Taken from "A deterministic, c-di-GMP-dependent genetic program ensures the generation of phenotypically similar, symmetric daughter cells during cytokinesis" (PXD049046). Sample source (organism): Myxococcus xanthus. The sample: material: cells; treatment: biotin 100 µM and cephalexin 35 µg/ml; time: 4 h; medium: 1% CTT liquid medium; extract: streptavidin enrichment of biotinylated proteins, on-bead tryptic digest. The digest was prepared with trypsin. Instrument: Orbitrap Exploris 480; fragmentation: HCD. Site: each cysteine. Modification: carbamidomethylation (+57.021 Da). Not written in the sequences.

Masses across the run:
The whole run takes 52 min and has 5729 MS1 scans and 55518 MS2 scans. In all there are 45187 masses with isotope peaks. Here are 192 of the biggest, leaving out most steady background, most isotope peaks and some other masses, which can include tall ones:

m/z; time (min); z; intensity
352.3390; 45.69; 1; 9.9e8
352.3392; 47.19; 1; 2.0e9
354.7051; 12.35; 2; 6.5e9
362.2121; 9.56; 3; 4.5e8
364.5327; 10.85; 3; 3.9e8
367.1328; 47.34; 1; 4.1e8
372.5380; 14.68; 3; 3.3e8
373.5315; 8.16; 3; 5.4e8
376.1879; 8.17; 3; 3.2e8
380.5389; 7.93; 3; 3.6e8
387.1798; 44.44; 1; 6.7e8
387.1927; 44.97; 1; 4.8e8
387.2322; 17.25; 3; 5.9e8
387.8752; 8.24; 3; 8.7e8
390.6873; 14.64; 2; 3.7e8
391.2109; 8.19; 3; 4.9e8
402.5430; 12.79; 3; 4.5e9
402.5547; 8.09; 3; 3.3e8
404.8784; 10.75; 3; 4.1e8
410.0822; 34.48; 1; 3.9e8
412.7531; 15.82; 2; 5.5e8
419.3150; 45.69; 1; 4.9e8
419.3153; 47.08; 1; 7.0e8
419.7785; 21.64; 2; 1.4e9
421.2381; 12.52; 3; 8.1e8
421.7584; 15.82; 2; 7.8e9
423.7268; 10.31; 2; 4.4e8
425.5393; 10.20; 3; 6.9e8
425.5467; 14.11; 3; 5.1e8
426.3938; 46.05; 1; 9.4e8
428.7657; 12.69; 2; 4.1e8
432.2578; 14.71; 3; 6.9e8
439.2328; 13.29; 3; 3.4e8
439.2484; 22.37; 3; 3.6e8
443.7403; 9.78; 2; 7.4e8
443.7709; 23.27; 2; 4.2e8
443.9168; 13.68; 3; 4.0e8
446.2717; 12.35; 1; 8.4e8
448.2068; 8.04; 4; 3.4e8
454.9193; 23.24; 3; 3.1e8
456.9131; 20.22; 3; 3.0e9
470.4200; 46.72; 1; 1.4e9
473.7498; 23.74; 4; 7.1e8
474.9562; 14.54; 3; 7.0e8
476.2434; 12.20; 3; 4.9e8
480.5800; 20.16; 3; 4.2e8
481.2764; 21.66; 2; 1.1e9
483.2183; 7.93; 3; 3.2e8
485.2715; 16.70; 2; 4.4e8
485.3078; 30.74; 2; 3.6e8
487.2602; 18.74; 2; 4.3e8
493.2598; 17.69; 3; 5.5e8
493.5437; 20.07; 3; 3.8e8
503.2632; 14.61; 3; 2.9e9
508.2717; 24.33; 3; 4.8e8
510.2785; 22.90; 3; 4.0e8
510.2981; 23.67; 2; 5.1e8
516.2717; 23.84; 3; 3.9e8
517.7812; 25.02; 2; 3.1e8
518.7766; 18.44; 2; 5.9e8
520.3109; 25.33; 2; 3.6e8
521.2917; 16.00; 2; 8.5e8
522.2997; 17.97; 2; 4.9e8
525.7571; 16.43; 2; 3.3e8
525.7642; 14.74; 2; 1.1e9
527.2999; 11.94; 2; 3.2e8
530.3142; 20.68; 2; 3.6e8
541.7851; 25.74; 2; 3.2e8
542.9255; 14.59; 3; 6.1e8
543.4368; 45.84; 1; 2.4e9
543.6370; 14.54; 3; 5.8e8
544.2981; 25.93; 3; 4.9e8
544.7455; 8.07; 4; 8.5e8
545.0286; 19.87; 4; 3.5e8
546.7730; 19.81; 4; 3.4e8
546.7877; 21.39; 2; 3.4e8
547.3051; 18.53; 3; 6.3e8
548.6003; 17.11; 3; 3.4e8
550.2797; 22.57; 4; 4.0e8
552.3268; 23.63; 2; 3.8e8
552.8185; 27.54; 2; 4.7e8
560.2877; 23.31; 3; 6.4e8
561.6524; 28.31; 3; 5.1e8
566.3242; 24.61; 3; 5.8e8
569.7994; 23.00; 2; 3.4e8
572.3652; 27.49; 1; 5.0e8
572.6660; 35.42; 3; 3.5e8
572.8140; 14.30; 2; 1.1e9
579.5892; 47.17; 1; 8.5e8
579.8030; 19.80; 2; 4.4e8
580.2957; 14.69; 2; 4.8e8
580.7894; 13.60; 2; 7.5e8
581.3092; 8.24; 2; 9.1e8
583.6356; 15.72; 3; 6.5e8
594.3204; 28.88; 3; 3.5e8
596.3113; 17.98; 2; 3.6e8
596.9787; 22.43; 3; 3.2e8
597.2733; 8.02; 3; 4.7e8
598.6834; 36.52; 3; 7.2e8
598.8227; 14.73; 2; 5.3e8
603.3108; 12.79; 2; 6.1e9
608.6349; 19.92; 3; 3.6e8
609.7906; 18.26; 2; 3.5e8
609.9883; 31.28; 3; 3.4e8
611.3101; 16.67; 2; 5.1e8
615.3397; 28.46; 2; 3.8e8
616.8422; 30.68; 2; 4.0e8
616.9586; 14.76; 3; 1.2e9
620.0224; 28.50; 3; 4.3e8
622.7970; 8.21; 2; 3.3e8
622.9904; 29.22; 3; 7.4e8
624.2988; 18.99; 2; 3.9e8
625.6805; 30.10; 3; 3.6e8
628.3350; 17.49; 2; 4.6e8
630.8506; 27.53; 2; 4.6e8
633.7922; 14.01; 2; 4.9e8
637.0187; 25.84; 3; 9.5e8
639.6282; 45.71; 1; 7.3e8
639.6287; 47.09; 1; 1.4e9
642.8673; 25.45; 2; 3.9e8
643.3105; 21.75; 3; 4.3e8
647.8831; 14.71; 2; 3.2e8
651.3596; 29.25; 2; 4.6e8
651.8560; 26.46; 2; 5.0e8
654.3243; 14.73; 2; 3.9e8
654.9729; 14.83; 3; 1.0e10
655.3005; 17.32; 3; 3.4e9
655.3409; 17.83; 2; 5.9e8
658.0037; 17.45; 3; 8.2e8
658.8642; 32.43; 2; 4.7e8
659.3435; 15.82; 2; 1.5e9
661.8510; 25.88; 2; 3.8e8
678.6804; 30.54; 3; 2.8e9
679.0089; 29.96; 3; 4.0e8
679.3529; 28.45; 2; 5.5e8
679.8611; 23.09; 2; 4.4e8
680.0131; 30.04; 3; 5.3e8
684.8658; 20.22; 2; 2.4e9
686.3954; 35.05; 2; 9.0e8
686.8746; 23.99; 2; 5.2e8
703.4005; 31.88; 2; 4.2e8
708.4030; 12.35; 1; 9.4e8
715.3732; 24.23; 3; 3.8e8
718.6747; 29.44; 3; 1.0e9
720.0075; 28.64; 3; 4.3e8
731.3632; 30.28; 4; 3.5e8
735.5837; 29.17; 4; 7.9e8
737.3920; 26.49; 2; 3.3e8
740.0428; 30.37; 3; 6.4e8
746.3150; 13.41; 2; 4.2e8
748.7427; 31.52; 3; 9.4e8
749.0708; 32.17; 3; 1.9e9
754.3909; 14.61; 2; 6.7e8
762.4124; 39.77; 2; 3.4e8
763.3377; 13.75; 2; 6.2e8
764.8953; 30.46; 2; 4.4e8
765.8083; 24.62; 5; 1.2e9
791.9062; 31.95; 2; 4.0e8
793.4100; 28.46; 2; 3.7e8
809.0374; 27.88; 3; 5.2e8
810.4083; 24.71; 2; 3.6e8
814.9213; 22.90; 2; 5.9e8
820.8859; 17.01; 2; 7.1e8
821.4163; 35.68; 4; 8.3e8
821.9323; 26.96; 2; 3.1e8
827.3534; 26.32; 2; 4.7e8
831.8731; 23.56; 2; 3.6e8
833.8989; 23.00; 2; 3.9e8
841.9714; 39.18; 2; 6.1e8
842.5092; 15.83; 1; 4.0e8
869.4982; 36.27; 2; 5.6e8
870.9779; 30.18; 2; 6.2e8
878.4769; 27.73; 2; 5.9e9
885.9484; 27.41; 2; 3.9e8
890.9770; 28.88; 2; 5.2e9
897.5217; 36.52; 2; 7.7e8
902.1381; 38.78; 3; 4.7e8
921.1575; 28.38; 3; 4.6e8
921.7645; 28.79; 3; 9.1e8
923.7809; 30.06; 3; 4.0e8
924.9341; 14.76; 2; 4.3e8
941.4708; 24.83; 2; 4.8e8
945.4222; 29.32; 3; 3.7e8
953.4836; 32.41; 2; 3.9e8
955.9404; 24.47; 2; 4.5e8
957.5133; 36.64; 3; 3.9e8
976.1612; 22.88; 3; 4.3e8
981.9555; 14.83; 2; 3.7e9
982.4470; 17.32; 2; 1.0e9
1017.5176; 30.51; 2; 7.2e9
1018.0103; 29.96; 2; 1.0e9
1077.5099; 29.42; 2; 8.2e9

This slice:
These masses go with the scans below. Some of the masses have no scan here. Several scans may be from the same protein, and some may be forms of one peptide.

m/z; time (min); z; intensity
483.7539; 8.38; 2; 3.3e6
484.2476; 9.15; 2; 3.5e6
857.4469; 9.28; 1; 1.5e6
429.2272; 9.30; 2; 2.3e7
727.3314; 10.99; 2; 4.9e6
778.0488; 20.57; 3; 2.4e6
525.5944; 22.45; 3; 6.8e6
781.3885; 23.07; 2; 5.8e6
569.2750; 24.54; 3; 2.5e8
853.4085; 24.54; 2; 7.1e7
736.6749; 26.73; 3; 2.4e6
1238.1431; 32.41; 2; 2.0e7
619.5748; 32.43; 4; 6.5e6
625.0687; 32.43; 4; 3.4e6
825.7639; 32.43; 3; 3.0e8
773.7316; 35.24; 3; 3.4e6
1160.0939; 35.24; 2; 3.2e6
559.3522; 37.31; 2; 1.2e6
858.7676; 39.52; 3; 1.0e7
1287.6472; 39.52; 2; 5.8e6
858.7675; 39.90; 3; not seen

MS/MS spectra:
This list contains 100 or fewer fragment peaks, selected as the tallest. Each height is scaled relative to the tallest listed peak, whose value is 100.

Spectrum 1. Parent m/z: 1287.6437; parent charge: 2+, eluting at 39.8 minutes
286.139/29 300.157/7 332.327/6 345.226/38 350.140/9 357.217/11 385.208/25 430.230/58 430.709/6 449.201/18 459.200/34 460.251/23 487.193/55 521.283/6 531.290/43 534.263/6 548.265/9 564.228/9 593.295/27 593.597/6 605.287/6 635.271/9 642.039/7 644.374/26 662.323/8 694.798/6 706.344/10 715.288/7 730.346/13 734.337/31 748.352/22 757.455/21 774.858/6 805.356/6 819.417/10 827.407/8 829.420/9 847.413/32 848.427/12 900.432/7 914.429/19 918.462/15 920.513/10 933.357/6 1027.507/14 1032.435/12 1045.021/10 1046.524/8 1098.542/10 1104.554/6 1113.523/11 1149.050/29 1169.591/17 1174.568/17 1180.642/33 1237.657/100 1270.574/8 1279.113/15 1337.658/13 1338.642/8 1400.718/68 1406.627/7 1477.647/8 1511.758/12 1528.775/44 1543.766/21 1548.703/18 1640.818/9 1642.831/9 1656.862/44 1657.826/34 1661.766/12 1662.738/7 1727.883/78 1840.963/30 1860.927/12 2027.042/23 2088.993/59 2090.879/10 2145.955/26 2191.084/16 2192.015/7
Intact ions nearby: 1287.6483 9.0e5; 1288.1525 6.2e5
Top hit: AVDVYGEIAQQYGPYYLIADIGR
Match confidence: 99%
Explained peaks: y3 +IGR 345.23 | y4 +D 460.25 | y5 +A 531.29 | y6 +I 644.37 | y7 +L 757.46 | y8 +Y 920.51 | y10 +PY 1180.64 | y11 +G 1237.66 | y12 +Y 1400.72 | y13 +Q 1528.78 | y14 +Q 1656.86 | y15 +A 1727.88 | y16 +I 1840.96 | y18 +GE 2027.04 | b3 +AVD 286.14 | b4 +V 385.21 | b5 +Y 548.27 | b6 +G 605.29 | b7 +E 734.34 | b8 +I 847.41 | b9 +A 918.46 | b10 +Q 1046.52 | b11 +Q 1174.57 | b12 +Y 1337.66 | y13-NH3 1511.76 | b8-H2O 829.42 | b9-H2O 900.43 | a4 357.22 | a7 706.34 | precursor-NH3 2+ 1279.11 | int GEI 300.16 | int VYGE 449.20
Likely also present: YDAHPMSMVSSTVAALSSFYPDAK (2+), giving y4 430.23 | b4 487.19 | y5 593.30 | b6 715.29 | y8 914.43 | b8 933.36 | y9 1027.51 | b9 1032.44 | y10 1098.54 | y11 1169.59 | b14 1477.65 | y15 1543.77 | y16 1642.83 | b16 1661.77 | y20 2088.99 | b20 2145.96

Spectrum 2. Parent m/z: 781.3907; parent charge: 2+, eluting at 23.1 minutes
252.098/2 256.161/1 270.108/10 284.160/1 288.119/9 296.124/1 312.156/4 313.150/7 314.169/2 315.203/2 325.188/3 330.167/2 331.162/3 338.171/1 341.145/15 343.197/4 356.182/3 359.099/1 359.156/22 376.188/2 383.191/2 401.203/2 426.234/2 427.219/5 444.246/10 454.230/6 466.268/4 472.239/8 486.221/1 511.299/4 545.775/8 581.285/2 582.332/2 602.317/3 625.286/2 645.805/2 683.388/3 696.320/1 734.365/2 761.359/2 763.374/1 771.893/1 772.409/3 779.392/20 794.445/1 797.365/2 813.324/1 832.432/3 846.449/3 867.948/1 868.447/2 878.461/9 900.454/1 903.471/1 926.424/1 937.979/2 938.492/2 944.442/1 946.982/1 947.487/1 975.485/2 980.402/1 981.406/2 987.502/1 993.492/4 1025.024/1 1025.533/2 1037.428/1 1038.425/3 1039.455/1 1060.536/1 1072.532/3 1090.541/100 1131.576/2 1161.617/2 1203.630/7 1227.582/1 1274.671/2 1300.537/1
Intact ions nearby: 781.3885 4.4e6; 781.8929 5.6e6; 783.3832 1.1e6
Top hit: ESAALPDVPTDATFK
Match confidence: 99%
Explained peaks: y4 466.27 | y7 +PTD 779.39 | y8 +V 878.46 | y9 +D 993.49 | y10 +P 1090.54 | y10 2+ 545.78 | y11 +L 1203.63 | y11 2+ 602.32 | y12 +A 1274.67 | b3 +ESA 288.12 | b4 +A 359.16 | b5 +L 472.24 | y9-H2O 975.49 | y10-H2O 1072.53 | b3-H2O 270.11 | b4-H2O 341.15 | b5-H2O 454.23 | a4 331.16 | a5 444.25 | int PDV 312.16 | int SAAL 343.20 | int PTDAT 486.22 | int PDVPTD 625.29
Likely also present: GQGPETTIVHHAAPAPVAASVGVEYTAPAAPR (4+), giving y5 511.30 | y6 582.33 | y7 683.39 | y8 846.45 | y11 1131.58

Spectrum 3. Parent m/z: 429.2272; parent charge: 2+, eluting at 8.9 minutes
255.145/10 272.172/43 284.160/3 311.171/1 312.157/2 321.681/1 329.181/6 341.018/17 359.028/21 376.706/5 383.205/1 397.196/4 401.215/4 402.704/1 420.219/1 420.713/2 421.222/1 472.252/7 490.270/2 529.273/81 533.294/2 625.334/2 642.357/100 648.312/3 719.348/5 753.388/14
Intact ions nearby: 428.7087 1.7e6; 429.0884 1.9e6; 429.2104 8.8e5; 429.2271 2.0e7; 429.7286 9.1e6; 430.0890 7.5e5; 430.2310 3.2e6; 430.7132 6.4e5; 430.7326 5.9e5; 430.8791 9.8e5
Top hit: SQLGAEPR
Match confidence: 99%
Explained peaks: y2 +PR 272.17 | y3 +E 401.22 | y4 +A 472.25 | y5 +G 529.27 | y6 +L 642.36 | y6 2+ 321.68 | b3 +SQL 329.18 | y2-NH3 255.15 | y3-H2O 383.21 | y6-NH3 625.33 | y7-NH3 753.39 | y7-H2O 2+ 376.71 | b3-H2O 311.17 | b3-NH3 312.16 | precursor-H2O 2+ 420.22 | precursor-NH3 2+ 420.71

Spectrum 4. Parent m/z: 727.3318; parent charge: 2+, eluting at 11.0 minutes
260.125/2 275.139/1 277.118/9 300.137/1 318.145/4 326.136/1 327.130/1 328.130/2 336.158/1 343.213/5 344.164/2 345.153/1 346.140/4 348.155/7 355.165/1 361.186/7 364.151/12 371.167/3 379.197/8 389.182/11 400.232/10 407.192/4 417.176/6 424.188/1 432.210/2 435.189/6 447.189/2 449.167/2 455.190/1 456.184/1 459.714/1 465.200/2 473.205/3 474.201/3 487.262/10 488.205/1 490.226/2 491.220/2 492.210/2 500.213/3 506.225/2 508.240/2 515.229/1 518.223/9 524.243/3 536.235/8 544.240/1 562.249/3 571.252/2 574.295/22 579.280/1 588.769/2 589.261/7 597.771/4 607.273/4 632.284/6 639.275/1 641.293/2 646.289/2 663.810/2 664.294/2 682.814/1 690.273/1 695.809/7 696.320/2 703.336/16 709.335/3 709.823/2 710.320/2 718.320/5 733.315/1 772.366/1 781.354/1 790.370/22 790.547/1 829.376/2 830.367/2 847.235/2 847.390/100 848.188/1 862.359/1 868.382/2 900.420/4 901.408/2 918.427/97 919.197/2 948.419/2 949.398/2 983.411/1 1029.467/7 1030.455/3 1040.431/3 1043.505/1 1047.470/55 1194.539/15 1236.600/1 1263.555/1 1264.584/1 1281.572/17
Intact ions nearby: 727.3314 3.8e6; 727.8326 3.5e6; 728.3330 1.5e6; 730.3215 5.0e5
Top hit: ATSFEAGSESSGPAR
Match confidence: 99%
Explained peaks: y3 +PAR 343.21 | y4 +G 400.23 | y5 +S 487.26 | y6 +S 574.30 | y7 +E 703.34 | y8 +S 790.37 | y9 +G 847.39 | y10 +A 918.43 | y10 2+ 459.71 | y11 +E 1047.47 | y11 2+ 524.24 | y12 +F 1194.54 | y12 2+ 597.77 | y13 +S 1281.57 | y13 2+ 641.29 | b3 +ATS 260.13 | b4 +F 407.19 | b5 +E 536.24 | b6 +A 607.27 | b7 +G 664.29 | y8-H2O 772.37 | y9-H2O 829.38 | y9-NH3 830.37 | y10-H2O 900.42 | y10-NH3 901.41 | y11-H2O 1029.47 | y11-H2O 2+ 515.23 | y12-H2O 2+ 588.77 | y13-H2O 1263.56 | y13-H2O 2+ 632.28 | y14-H2O 2+ 682.81 | b4-H2O 389.18 | b5-H2O 518.22 | b6-H2O 589.26 | b7-H2O 646.29 | b8-H2O 733.32 | b9-H2O 862.36 | b10-H2O 949.40 | a4 379.20 | a5 508.24 | a6 579.28 | precursor-H2O 2+ 718.32 | int FE 277.12 | int TSF-H2O 318.15 | int TSF 336.16 | int SFE-H2O 346.14 | int FEA 348.16 | int SFE 364.15 | int SFEA 435.19 | int TSFE 465.20

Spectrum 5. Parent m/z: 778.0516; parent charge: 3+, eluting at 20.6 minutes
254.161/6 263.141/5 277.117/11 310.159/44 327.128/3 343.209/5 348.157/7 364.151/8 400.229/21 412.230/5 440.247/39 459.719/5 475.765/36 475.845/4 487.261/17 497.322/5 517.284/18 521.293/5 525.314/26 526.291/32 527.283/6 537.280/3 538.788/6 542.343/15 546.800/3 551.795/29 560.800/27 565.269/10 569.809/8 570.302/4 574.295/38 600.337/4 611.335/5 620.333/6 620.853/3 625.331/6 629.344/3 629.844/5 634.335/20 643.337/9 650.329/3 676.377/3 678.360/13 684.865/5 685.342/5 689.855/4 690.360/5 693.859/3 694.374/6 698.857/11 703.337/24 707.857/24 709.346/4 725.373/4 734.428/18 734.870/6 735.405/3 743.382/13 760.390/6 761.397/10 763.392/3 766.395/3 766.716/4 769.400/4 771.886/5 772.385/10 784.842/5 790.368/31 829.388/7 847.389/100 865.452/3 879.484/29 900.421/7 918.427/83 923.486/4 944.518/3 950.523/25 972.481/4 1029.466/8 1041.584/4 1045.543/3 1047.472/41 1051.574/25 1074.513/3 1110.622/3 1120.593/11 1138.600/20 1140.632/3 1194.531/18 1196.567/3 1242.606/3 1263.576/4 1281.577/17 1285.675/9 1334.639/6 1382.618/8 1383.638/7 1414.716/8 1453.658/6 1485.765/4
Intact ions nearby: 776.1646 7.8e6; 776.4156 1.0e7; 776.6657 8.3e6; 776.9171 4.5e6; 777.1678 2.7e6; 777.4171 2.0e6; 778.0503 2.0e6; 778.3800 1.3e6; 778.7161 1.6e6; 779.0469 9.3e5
Against scan 4, the neutral mass is about 878.48 Da heavier. The peaks in common include scan 4's y7, y8, y9, y10, y10 2+, y11, y12 and y13. Shifted by that mass: that scan's b3 to 1138.60 (b9 here), b4 to 1285.68 (b10 here), b5 to 1414.72 (b11 here), b6 to 1485.77 (b12 here).
Top hit: RPSAIK[+226.0776]ATSFEAGSESSGPAR
Match confidence: 90%
Explained peaks: y3 +PAR 343.21 | y4 +G 400.23 | y5 +S 487.26 | y6 +S 574.30 | y7 +E 703.34 | y8 +S 790.37 | y9 +G 847.39 | y10 +A 918.43 | y10 2+ 459.72 | y11 +E 1047.47 | y12 +F 1194.53 | y13 +S 1281.58 | y14 +T 1382.62 | y15 +A 1453.66 | b2 +RP 254.16 | b4 +SA 412.23 | b5 +I 525.31 | b6 +K[+226.0776] 879.48 | b6 2+ 440.25 | b7 +A 950.52 | b7 2+ 475.77 | b8 +T 1051.57 | b8 2+ 526.29 | b9 +S 1138.60 | b9 2+ 569.81 | b10 +F 1285.68 | b10 2+ 643.34 | b11 +E 1414.72 | b11 2+ 707.86 | b12 +A 1485.77 | b12 2+ 743.38 | b13 2+ +G 771.89 | y9-H2O 829.39 | y10-H2O 900.42 | y11-H2O 1029.47 | y13-H2O 1263.58 | b8-H2O 2+ 517.28 | b9-H2O 1120.59 | b9-H2O 2+ 560.80 | b10-H2O 2+ 634.34 | b11-H2O 2+ 698.86 | b12-NH3 2+ 734.87 | a5 497.32 | precursor-NH3 3+ 772.39 | int FE 277.12 | int FEA 348.16 | int SFE 364.15

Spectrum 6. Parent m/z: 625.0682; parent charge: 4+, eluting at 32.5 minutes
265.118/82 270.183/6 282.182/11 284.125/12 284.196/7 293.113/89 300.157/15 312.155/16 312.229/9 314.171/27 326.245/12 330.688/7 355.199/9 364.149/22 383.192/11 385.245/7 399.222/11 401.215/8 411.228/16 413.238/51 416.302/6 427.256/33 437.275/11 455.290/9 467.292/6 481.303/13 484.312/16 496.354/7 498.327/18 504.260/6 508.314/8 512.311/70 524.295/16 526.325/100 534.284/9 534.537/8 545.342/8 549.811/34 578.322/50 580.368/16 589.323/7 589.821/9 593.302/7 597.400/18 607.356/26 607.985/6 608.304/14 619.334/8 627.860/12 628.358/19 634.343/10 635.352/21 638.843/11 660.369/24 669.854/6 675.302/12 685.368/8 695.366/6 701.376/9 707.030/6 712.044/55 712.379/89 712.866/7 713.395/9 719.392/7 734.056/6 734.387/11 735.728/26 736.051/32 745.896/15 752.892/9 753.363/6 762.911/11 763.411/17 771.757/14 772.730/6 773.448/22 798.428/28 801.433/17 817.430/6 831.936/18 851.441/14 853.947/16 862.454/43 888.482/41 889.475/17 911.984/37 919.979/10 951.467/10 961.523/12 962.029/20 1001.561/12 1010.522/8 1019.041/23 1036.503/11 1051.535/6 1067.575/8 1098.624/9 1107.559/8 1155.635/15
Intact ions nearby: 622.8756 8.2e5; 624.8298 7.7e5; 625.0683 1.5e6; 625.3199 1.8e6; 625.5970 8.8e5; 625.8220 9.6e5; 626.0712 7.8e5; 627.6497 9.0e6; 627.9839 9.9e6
Top hit: unknown

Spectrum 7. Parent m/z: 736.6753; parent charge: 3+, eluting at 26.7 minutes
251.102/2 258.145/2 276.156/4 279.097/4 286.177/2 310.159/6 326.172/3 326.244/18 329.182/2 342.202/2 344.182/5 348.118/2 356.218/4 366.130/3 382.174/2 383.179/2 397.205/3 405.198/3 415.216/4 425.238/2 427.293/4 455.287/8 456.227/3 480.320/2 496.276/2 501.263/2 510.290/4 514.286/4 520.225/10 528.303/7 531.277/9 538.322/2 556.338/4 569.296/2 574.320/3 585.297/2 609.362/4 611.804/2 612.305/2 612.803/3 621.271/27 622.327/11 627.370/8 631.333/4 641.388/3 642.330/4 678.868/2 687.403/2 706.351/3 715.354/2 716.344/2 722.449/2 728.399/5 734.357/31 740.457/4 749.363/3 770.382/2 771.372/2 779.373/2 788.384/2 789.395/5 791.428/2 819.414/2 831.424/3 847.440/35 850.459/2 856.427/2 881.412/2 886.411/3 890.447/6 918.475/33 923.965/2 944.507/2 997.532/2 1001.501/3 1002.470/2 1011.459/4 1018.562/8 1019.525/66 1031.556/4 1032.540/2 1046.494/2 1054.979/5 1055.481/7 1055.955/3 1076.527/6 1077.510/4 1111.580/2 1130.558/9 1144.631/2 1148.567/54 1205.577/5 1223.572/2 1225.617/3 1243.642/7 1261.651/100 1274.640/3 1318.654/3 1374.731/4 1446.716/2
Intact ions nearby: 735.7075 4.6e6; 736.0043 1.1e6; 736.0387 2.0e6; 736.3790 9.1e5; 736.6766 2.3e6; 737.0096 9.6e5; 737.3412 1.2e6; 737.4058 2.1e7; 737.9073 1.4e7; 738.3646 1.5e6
Top hit: VSGGSDMQQLEWTFGSHSVR
Match confidence: 90%
Explained peaks: y6 642.33 | y7 +F 789.40 | y8 +T 890.45 | y9 +W 1076.53 | y10 +E 1205.58 | y11 +L 1318.65 | y12 +Q 1446.72 | y18 2+ 1011.46 | y19 2+ +S 1054.98 | y12-NH3 2+ 715.35 | y13-NH3 2+ 779.37 | y18-H2O 2+ 1002.47 | y19 2+ iso1 1055.48
Likely also present: VILETALLTDEEK (2+), giving y2 276.16 | b3 326.24 | y3 405.20 | b4 455.29 | y4 520.23 | b5 556.34 | y5 621.27 | b6 627.37 | y6 734.36 | b7 740.46 | y7 847.44 | y8 918.48 | y9 1019.53 | y10 1148.57 | y11 1261.65 | y12 1374.73

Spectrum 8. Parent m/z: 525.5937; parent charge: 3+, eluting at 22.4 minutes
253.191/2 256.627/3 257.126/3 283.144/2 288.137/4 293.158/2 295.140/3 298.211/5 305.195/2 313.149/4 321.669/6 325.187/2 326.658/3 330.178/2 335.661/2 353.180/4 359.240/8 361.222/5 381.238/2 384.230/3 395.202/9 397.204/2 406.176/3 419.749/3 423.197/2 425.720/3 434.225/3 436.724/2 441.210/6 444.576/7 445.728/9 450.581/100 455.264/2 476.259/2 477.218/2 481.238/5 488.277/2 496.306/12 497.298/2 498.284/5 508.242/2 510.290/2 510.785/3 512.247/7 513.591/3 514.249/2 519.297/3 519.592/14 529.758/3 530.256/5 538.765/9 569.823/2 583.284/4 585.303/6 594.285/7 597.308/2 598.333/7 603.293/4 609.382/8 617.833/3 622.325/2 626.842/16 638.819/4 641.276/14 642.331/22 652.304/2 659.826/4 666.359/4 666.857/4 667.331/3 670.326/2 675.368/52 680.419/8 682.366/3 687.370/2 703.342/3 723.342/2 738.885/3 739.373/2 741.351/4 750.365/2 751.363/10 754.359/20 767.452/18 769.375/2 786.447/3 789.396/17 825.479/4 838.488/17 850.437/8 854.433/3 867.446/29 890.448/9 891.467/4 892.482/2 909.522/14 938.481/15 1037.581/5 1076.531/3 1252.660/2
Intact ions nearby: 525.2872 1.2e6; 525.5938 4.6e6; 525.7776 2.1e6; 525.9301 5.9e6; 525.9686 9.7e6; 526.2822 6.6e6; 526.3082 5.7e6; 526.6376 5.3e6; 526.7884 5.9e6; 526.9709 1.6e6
Against scan 7, this peptide measures about 633.24 Da lighter. Recurring here: that scan's y6, y7, y8 and y9.
Top hit: QQLEWTFGSHSVR
Match confidence: 99%
Explained peaks: y3 +SVR 361.22 | y4 +H 498.28 | y5 +S 585.30 | y5 2+ 293.16 | y6 +G 642.33 | y6 2+ 321.67 | y7 +F 789.40 | y7 2+ 395.20 | y8 +T 890.45 | y8 2+ 445.73 | y9 +W 1076.53 | y9 2+ 538.77 | y10 2+ +E 603.29 | y11 2+ +L 659.83 | b2 +QQ 257.13 | y8-H2O 2+ 436.72 | y9-H2O 2+ 529.76 | y9-NH3 2+ 530.26 | y10-H2O 2+ 594.29 | b3-NH3 353.18 | b4-H2O 481.24 | b5-H2O 667.33 | precursor-H2O 3+ 519.59

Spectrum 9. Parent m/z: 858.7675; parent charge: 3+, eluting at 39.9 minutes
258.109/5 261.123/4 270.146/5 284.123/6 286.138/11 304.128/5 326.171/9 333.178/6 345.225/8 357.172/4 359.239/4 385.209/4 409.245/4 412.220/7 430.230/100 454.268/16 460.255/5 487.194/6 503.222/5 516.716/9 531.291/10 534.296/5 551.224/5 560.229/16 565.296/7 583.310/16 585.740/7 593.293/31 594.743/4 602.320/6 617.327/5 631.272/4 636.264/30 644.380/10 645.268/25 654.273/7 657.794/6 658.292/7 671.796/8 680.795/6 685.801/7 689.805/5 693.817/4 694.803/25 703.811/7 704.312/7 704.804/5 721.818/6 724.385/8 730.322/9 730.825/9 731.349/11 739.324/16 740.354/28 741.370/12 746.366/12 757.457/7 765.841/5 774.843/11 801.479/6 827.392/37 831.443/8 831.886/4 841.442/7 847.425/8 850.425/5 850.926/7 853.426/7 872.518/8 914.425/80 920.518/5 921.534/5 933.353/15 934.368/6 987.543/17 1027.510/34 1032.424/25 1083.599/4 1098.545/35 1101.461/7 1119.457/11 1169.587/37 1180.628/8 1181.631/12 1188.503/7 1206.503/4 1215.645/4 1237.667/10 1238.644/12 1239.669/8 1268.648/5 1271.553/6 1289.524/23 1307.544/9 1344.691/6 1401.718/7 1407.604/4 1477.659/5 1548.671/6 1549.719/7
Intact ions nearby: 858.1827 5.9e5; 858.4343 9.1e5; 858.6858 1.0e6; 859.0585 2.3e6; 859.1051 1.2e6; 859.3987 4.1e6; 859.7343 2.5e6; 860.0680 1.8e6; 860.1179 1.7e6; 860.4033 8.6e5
Same neutral mass as scan 1, in a different charge state and at about the same time. Recurring here: scan 1's y3, y4, y5, y6, y7, y8, y10 and y11.
Top hit: AVDVYGEIAQQYGPYYLIADIGR
Match confidence: 90%
Explained peaks: y3 +IGR 345.23 | y4 +D 460.26 | y5 +A 531.29 | y6 +I 644.38 | y7 +L 757.46 | y8 +Y 920.52 | y9 +Y 1083.60 | y10 +P 1180.63 | y11 +G 1237.67 | b3 +AVD 286.14 | b4 +V 385.21 | b8 847.43 | y10 iso1 1181.63
Likely also present: YDAHPMSMVSSTVAALSSFYPDAK (3+), giving y3 333.18 | y4 430.23 | b4 487.19 | y5 593.29 | y7 827.39 | y8 914.43 | y9 1027.51 | y10 1098.55 | b10 1119.46 | y11 1169.59 | b11 1206.50 | b12 1307.54 | b14 1477.66

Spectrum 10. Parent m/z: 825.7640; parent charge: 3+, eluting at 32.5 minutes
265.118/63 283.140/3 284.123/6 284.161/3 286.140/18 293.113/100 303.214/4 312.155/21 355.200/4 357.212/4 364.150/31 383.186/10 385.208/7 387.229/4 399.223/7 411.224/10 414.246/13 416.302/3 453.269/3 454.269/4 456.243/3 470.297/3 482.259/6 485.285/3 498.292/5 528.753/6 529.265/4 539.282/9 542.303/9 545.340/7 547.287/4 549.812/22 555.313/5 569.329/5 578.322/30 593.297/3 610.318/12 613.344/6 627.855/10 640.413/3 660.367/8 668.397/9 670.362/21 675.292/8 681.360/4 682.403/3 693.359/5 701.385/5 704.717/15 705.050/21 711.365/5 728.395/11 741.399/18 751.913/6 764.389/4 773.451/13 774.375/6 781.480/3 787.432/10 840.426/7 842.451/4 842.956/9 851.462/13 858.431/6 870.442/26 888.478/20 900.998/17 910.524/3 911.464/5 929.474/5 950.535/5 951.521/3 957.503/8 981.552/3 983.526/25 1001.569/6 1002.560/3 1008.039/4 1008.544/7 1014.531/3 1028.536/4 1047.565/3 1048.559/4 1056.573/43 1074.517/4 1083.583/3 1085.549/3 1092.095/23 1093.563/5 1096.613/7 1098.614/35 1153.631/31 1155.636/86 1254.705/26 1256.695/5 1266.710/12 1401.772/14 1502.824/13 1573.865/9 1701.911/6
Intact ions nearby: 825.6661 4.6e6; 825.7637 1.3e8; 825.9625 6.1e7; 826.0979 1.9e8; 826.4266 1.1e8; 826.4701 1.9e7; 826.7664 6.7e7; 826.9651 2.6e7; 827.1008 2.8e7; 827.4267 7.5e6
Top hit: YEAPDVVQATFVGPIDLDEIKR
Match confidence: 99%
Explained peaks: y2 +KR 303.21 | y3 +I 416.30 | y4 +E 545.34 | y5 +D 660.37 | y6 +L 773.45 | y6 2+ 387.23 | y7 +D 888.48 | y8 +I 1001.57 | y9 +P 1098.61 | y9 2+ 549.81 | y10 +G 1155.64 | y10 2+ 578.32 | y11 +V 1254.71 | y11 2+ 627.86 | y12 +F 1401.77 | y12 2+ 701.39 | y13 +T 1502.82 | y13 2+ 751.91 | y14 +A 1573.87 | y14 2+ 787.43 | y15 +Q 1701.91 | y15 2+ 851.46 | y16 2+ +V 901.00 | y17 2+ +V 950.54 | y18 2+ +D 1008.04 | y19 2+ +P 1056.57 | y19 3+ 704.72 | y20 2+ +A 1092.10 | y20 3+ 728.40 | b2 +YE 293.11 | b3 +A 364.15 | b6 +PDV 675.29 | b7 +V 774.38 | b10 +QAT 1074.52 | y15-H2O 2+ 842.45 | y15-NH3 2+ 842.96 | y19-H2O 2+ 1047.57 | y20-NH3 2+ 1083.58 | a2 265.12 | int APD 284.12 | int PDV 312.16 | int PDVV 411.22 | int PDVVQ 539.28 | int PDVVQA 610.32 | y19 3+ iso1 705.05 | y18 2+ iso1 1008.54

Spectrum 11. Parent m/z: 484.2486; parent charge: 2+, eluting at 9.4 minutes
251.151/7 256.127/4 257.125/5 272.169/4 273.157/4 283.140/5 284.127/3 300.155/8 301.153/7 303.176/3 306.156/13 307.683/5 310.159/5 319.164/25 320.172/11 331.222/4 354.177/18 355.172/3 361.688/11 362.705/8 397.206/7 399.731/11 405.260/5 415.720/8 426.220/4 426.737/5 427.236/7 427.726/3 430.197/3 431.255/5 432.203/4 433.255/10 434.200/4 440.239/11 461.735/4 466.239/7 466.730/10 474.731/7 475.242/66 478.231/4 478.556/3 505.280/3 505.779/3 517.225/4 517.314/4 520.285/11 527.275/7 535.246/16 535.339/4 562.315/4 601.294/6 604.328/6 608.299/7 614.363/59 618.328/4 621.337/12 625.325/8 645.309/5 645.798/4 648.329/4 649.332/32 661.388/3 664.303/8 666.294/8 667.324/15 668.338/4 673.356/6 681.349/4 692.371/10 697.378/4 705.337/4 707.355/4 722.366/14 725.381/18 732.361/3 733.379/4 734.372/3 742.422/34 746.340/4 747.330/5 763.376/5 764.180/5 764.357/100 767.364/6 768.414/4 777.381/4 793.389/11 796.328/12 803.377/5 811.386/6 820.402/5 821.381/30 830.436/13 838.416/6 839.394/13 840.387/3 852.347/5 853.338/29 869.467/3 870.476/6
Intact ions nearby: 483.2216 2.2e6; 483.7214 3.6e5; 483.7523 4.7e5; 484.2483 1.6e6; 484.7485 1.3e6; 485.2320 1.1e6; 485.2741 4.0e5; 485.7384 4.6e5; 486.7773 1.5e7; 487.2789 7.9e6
Top hit: RYLSEN[+0.9840]GK
Match confidence: 90%
Explained peaks: y3 +N[+0.9840]GK 319.16 | y5 +SE 535.25 | y6 +L 648.33 | y7 +Y 811.39 | b2 +RY 320.17 | b3 +L 433.26 | b4 +S 520.29 | b5 +E 649.33 | b6 +N[+0.9840] 764.36 | b7 +G 821.38 | y3-H2O 301.15 | y4-H2O 430.20 | y5-H2O 517.23 | b6-H2O 746.34 | b6-NH3 747.33 | b7-H2O 803.38 | a3 405.26 | a5 621.34 | a7 793.39 | precursor-H2O 2+ 475.24

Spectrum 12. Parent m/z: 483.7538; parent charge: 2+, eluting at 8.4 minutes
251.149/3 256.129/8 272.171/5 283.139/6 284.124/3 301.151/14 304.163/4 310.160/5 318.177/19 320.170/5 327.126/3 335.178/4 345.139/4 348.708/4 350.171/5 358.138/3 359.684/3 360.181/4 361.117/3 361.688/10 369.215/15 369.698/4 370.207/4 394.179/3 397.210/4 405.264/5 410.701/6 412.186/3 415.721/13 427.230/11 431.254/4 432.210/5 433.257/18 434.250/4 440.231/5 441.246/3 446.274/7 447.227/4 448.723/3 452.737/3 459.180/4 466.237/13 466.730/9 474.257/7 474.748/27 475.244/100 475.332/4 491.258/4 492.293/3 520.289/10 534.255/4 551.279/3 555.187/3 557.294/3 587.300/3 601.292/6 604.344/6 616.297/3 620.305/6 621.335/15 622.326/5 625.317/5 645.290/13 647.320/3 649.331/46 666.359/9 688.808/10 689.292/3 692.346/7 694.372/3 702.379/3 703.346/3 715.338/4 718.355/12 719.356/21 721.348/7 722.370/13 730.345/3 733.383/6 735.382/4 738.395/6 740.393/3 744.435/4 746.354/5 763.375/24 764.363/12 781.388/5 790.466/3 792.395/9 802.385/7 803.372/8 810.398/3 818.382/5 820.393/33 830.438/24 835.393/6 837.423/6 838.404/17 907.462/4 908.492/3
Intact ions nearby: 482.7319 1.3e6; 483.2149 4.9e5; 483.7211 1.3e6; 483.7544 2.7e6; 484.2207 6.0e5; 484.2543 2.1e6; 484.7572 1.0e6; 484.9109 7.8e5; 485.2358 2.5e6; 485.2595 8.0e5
Against scan 11, the neutral mass is about 0.99 Da lighter. Shared peaks include scan 11's b2, b3, b4 and b5. Shifted by that mass: that scan's b6 to 763.38, b7 to 820.39, y3 to 318.18, y5 to 534.26, y7 to 810.40.
Top hit: RYLSENGK
Match confidence: 99%
Explained peaks: y3 +NGK 318.18 | y4 +E 447.23 | y5 +S 534.26 | y7 +YL 810.40 | b2 +RY 320.17 | b3 +L 433.26 | b4 +S 520.29 | b5 +E 649.33 | b6 +N 763.38 | b7 +G 820.39 | b7 2+ 410.70 | y3-NH3 301.15 | y7-H2O 792.40 | b6-NH3 746.35 | b7-H2O 802.39 | b7-NH3 803.37 | a3 405.26 | a4 492.29 | a5 621.34 | a6 735.38 | precursor-H2O 2+ 474.75 | precursor-NH3 2+ 475.24
Likely also present: HPELSQTR (2+), giving y4 491.26 | y5 604.34 | y6 733.38 | y7 830.44

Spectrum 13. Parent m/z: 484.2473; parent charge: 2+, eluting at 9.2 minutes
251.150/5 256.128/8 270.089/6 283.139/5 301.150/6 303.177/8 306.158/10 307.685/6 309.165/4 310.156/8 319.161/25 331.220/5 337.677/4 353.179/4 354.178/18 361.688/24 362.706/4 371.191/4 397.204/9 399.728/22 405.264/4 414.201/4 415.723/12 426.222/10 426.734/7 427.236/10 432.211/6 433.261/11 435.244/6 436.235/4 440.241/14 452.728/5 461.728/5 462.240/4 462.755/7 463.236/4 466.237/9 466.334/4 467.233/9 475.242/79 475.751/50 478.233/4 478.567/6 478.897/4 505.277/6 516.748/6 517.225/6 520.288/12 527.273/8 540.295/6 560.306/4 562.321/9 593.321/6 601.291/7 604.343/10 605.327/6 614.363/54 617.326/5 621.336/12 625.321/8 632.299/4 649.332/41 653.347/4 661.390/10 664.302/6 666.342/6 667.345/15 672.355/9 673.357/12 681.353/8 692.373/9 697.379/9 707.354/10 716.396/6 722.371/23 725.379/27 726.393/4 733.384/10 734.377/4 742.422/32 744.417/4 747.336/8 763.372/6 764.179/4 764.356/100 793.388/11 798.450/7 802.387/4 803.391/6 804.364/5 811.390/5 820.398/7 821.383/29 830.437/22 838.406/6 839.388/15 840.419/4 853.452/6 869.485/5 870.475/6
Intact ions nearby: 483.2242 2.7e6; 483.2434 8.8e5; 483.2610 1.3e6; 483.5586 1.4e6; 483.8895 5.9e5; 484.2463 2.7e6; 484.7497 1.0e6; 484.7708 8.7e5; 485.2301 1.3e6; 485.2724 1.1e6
The same precursor as scan 11 and at about the same time. The peaks in common include that scan's b3, b4, b5, b6, b7, y3 and y7.
Top hit: RYLSEN[+0.9840]GK
Match confidence: 95%
Explained peaks: y3 +N[+0.9840]GK 319.16 | y7 811.39 | b3 +RYL 433.26 | b4 +S 520.29 | b5 +E 649.33 | b6 +N[+0.9840] 764.36 | b7 +G 821.38 | y3-H2O 301.15 | y5-H2O 517.23 | b5-NH3 632.30 | b6-NH3 747.34 | b7-NH3 804.36 | a3 405.26 | a5 621.34 | a7 793.39 | precursor-H2O 2+ 475.24

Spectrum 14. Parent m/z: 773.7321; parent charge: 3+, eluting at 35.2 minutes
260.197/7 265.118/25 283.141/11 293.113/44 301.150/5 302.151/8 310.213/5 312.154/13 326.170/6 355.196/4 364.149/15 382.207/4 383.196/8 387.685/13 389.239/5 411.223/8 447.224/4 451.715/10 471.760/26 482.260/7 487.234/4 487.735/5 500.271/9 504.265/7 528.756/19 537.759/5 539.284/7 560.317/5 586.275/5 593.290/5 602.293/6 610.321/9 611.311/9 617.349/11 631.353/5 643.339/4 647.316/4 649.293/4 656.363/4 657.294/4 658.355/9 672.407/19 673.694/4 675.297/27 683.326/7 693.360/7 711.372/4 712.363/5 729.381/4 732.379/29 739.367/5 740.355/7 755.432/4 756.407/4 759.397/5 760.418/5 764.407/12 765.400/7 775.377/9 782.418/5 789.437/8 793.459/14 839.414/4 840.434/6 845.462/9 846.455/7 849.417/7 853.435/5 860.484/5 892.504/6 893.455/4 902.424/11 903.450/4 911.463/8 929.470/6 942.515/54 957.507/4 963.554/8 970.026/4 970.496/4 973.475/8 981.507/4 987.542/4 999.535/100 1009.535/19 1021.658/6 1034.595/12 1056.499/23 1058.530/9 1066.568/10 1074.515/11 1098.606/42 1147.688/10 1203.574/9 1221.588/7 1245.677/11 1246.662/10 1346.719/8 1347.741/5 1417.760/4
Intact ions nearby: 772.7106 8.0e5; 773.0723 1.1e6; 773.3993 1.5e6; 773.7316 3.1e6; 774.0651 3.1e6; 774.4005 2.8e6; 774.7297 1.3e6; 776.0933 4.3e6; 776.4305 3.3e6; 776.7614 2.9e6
Compared with scan 10, the neutral mass is about 156.10 Da lighter. Recurring here: that scan's b2, b3, b6 and b10. Moved by the same mass: scan 10's y4 to 389.24 (y3 here), y5 to 504.27 (y4 here), y6 to 617.35 (y5 here), y7 to 732.38 (y6 here), y8 to 845.46 (y7 here).
Top hit: YEAPDVVQATFVGPIDLDEIK
Match confidence: 99%
Explained peaks: y2 +IK 260.20 | y3 +E 389.24 | y4 +D 504.27 | y5 +L 617.35 | y6 +D 732.38 | y7 +I 845.46 | y8 +P 942.52 | y8 2+ 471.76 | y9 +G 999.54 | y9 2+ 500.27 | y10 +V 1098.61 | y11 +F 1245.68 | y12 +T 1346.72 | y13 +A 1417.76 | b2 +YE 293.11 | b3 +A 364.15 | b6 +PDV 675.30 | b8 +VQ 902.42 | b9 +A 973.48 | b10 +T 1074.52 | b11 +F 1221.59 | y4-NH3 487.23 | y14-H2O 2+ 764.41 | b6-H2O 657.29 | b10-H2O 1056.50 | b11-H2O 1203.57 | a2 265.12 | int QAT-H2O 283.14 | int QAT 301.15 | int PDV 312.15 | int PID 326.17 | int APDV 383.20 | int PDVV 411.22 | int PDVVQ 539.28 | int PDVVQA 610.32 | int PIDLDE 683.33

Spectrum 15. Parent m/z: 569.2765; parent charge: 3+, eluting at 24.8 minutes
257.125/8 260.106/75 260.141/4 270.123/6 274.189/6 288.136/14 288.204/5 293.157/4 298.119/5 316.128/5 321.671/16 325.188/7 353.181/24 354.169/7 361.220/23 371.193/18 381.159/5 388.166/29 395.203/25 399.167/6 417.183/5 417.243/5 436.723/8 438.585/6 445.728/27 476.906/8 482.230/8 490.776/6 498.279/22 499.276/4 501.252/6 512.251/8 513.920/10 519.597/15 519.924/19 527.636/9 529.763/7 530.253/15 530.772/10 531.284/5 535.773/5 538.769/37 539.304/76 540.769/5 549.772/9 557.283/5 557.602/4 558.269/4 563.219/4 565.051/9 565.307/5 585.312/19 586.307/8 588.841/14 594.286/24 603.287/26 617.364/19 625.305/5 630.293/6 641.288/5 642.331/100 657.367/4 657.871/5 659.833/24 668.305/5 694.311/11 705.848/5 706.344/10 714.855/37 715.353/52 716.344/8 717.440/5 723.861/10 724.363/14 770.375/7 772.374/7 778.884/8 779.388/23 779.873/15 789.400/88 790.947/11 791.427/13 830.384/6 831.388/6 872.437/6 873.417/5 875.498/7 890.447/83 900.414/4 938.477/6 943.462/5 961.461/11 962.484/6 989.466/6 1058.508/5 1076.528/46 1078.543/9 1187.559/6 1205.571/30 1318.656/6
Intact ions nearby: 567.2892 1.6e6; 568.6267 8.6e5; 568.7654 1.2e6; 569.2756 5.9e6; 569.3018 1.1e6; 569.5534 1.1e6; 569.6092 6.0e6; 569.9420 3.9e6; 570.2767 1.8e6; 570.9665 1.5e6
Relative to scan 8, this peptide measures about 131.05 Da heavier. Recurring here: scan 8's y7, y7 2+, y8, y8 2+, y9, y9 2+, y10 2+ and y11 2+. Shifted by that mass: scan 8's b2 to 388.17 (b3 here).
Top hit: MQQLEWTFGSHSVR
Match confidence: 99%
Explained peaks: y2 +VR 274.19 | y3 +S 361.22 | y4 +H 498.28 | y5 +S 585.31 | y5 2+ 293.16 | y6 +G 642.33 | y6 2+ 321.67 | y7 +F 789.40 | y7 2+ 395.20 | y8 +T 890.45 | y8 2+ 445.73 | y9 +W 1076.53 | y9 2+ 538.77 | y10 +E 1205.57 | y10 2+ 603.29 | y11 +L 1318.66 | y11 2+ 659.83 | y12 2+ +Q 723.86 | b2 +MQ 260.11 | b3 +Q 388.17 | b4 +L 501.25 | b5 +E 630.29 | y6-NH3 625.31 | y7-NH3 772.37 | y8-H2O 872.44 | y8-NH3 873.42 | y8-H2O 2+ 436.72 | y9-H2O 1058.51 | y9-H2O 2+ 529.76 | y9-NH3 2+ 530.25 | y10-H2O 1187.56 | y10-H2O 2+ 594.29 | y12-H2O 2+ 714.86 | y12-NH3 2+ 715.35 | y13-H2O 2+ 778.88 | int QQ 257.13 | int WT-CO 260.14 | int WT-H2O 270.12 | int WT 288.14 | int EW-H2O 298.12 | int EW 316.13 | int QLE-H2O 353.18 | int QLE 371.19 | y12 2+ iso1 724.36

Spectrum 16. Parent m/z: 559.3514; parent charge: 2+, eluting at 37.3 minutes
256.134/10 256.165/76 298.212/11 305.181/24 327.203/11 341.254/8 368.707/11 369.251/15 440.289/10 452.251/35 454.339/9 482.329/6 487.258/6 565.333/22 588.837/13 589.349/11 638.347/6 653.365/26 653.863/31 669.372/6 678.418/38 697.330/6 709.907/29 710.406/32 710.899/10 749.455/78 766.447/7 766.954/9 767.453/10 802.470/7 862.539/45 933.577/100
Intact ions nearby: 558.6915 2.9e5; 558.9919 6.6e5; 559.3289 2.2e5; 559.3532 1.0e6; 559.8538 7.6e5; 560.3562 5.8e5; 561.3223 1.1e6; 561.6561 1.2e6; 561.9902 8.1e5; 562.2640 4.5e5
Top hit: AIALALLFTGK
Match confidence: 99%
Explained peaks: y3 +TGK 305.18 | y4 +F 452.25 | y5 +L 565.33 | y6 +L 678.42 | y7 +A 749.46 | y8 +L 862.54 | y9 +A 933.58 | b3 +AIA 256.17 | b4 +L 369.25 | b5 +A 440.29 | a4 341.25 | int IAL 298.21

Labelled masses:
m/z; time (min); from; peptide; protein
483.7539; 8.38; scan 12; RYLSENGK; STAS/SEC14 domain-containing protein (Q1CW13)
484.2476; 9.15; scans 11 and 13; RYLSEN[+0.9840]GK; STAS/SEC14 domain-containing protein (Q1CW13)
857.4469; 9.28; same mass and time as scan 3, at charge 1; SQLGAEPR; STAS/SEC14 domain-containing protein (Q1CW13)
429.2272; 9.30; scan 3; SQLGAEPR; STAS/SEC14 domain-containing protein (Q1CW13)
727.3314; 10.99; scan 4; ATSFEAGSESSGPAR; nuoA
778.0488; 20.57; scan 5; RPSAIK[+226.0776]ATSFEAGSESSGPAR; nuoA
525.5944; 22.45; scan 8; QQLEWTFGSHSVR; STAS/SEC14 domain-containing protein (Q1CW13)
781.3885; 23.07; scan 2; ESAALPDVPTDATFK; Lipoprotein (A0A4Y6CHB2)
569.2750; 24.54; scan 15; MQQLEWTFGSHSVR; STAS/SEC14 domain-containing protein (Q1CW13)
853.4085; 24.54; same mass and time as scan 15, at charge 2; MQQLEWTFGSHSVR; STAS/SEC14 domain-containing protein (Q1CW13)
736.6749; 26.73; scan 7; VSGGSDMQQLEWTFGSHSVR; STAS/SEC14 domain-containing protein (Q1CW13)
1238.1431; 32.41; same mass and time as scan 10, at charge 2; YEAPDVVQATFVGPIDLDEIKR; STAS/SEC14 domain-containing protein (Q1CW13)
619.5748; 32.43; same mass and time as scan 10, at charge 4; YEAPDVVQATFVGPIDLDEIKR; STAS/SEC14 domain-containing protein (Q1CW13)
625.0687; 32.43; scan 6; unassigned; -
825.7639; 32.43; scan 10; YEAPDVVQATFVGPIDLDEIKR; STAS/SEC14 domain-containing protein (Q1CW13)
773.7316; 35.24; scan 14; YEAPDVVQATFVGPIDLDEIK; STAS/SEC14 domain-containing protein (Q1CW13)
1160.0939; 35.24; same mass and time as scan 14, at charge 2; YEAPDVVQATFVGPIDLDEIK; STAS/SEC14 domain-containing protein (Q1CW13)
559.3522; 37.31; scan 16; AIALALLFTGK; a variant or close relative of STAS/SEC14 domain-containing protein (Q1CW13)
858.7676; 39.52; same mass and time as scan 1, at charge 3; AVDVYGEIAQQYGPYYLIADIGR; STAS/SEC14 domain-containing protein (Q1CW13)
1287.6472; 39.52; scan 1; AVDVYGEIAQQYGPYYLIADIGR; STAS/SEC14 domain-containing protein (Q1CW13)
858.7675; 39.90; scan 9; AVDVYGEIAQQYGPYYLIADIGR; STAS/SEC14 domain-containing protein (Q1CW13)

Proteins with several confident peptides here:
- Scans 1, 3, 7, 8, 9, 10, 11, 12, 13, 14, 15 and 16: 9 peptides of STAS/SEC14 domain-containing protein (MXAN_7297, Q1CW13) or of its close relatives.
- Scans 4 and 5: 2 peptides of NADH-quinone oxidoreductase subunit A (nuoA, Q1D8S2). These scans cover residues 37-57 of its 123 residues.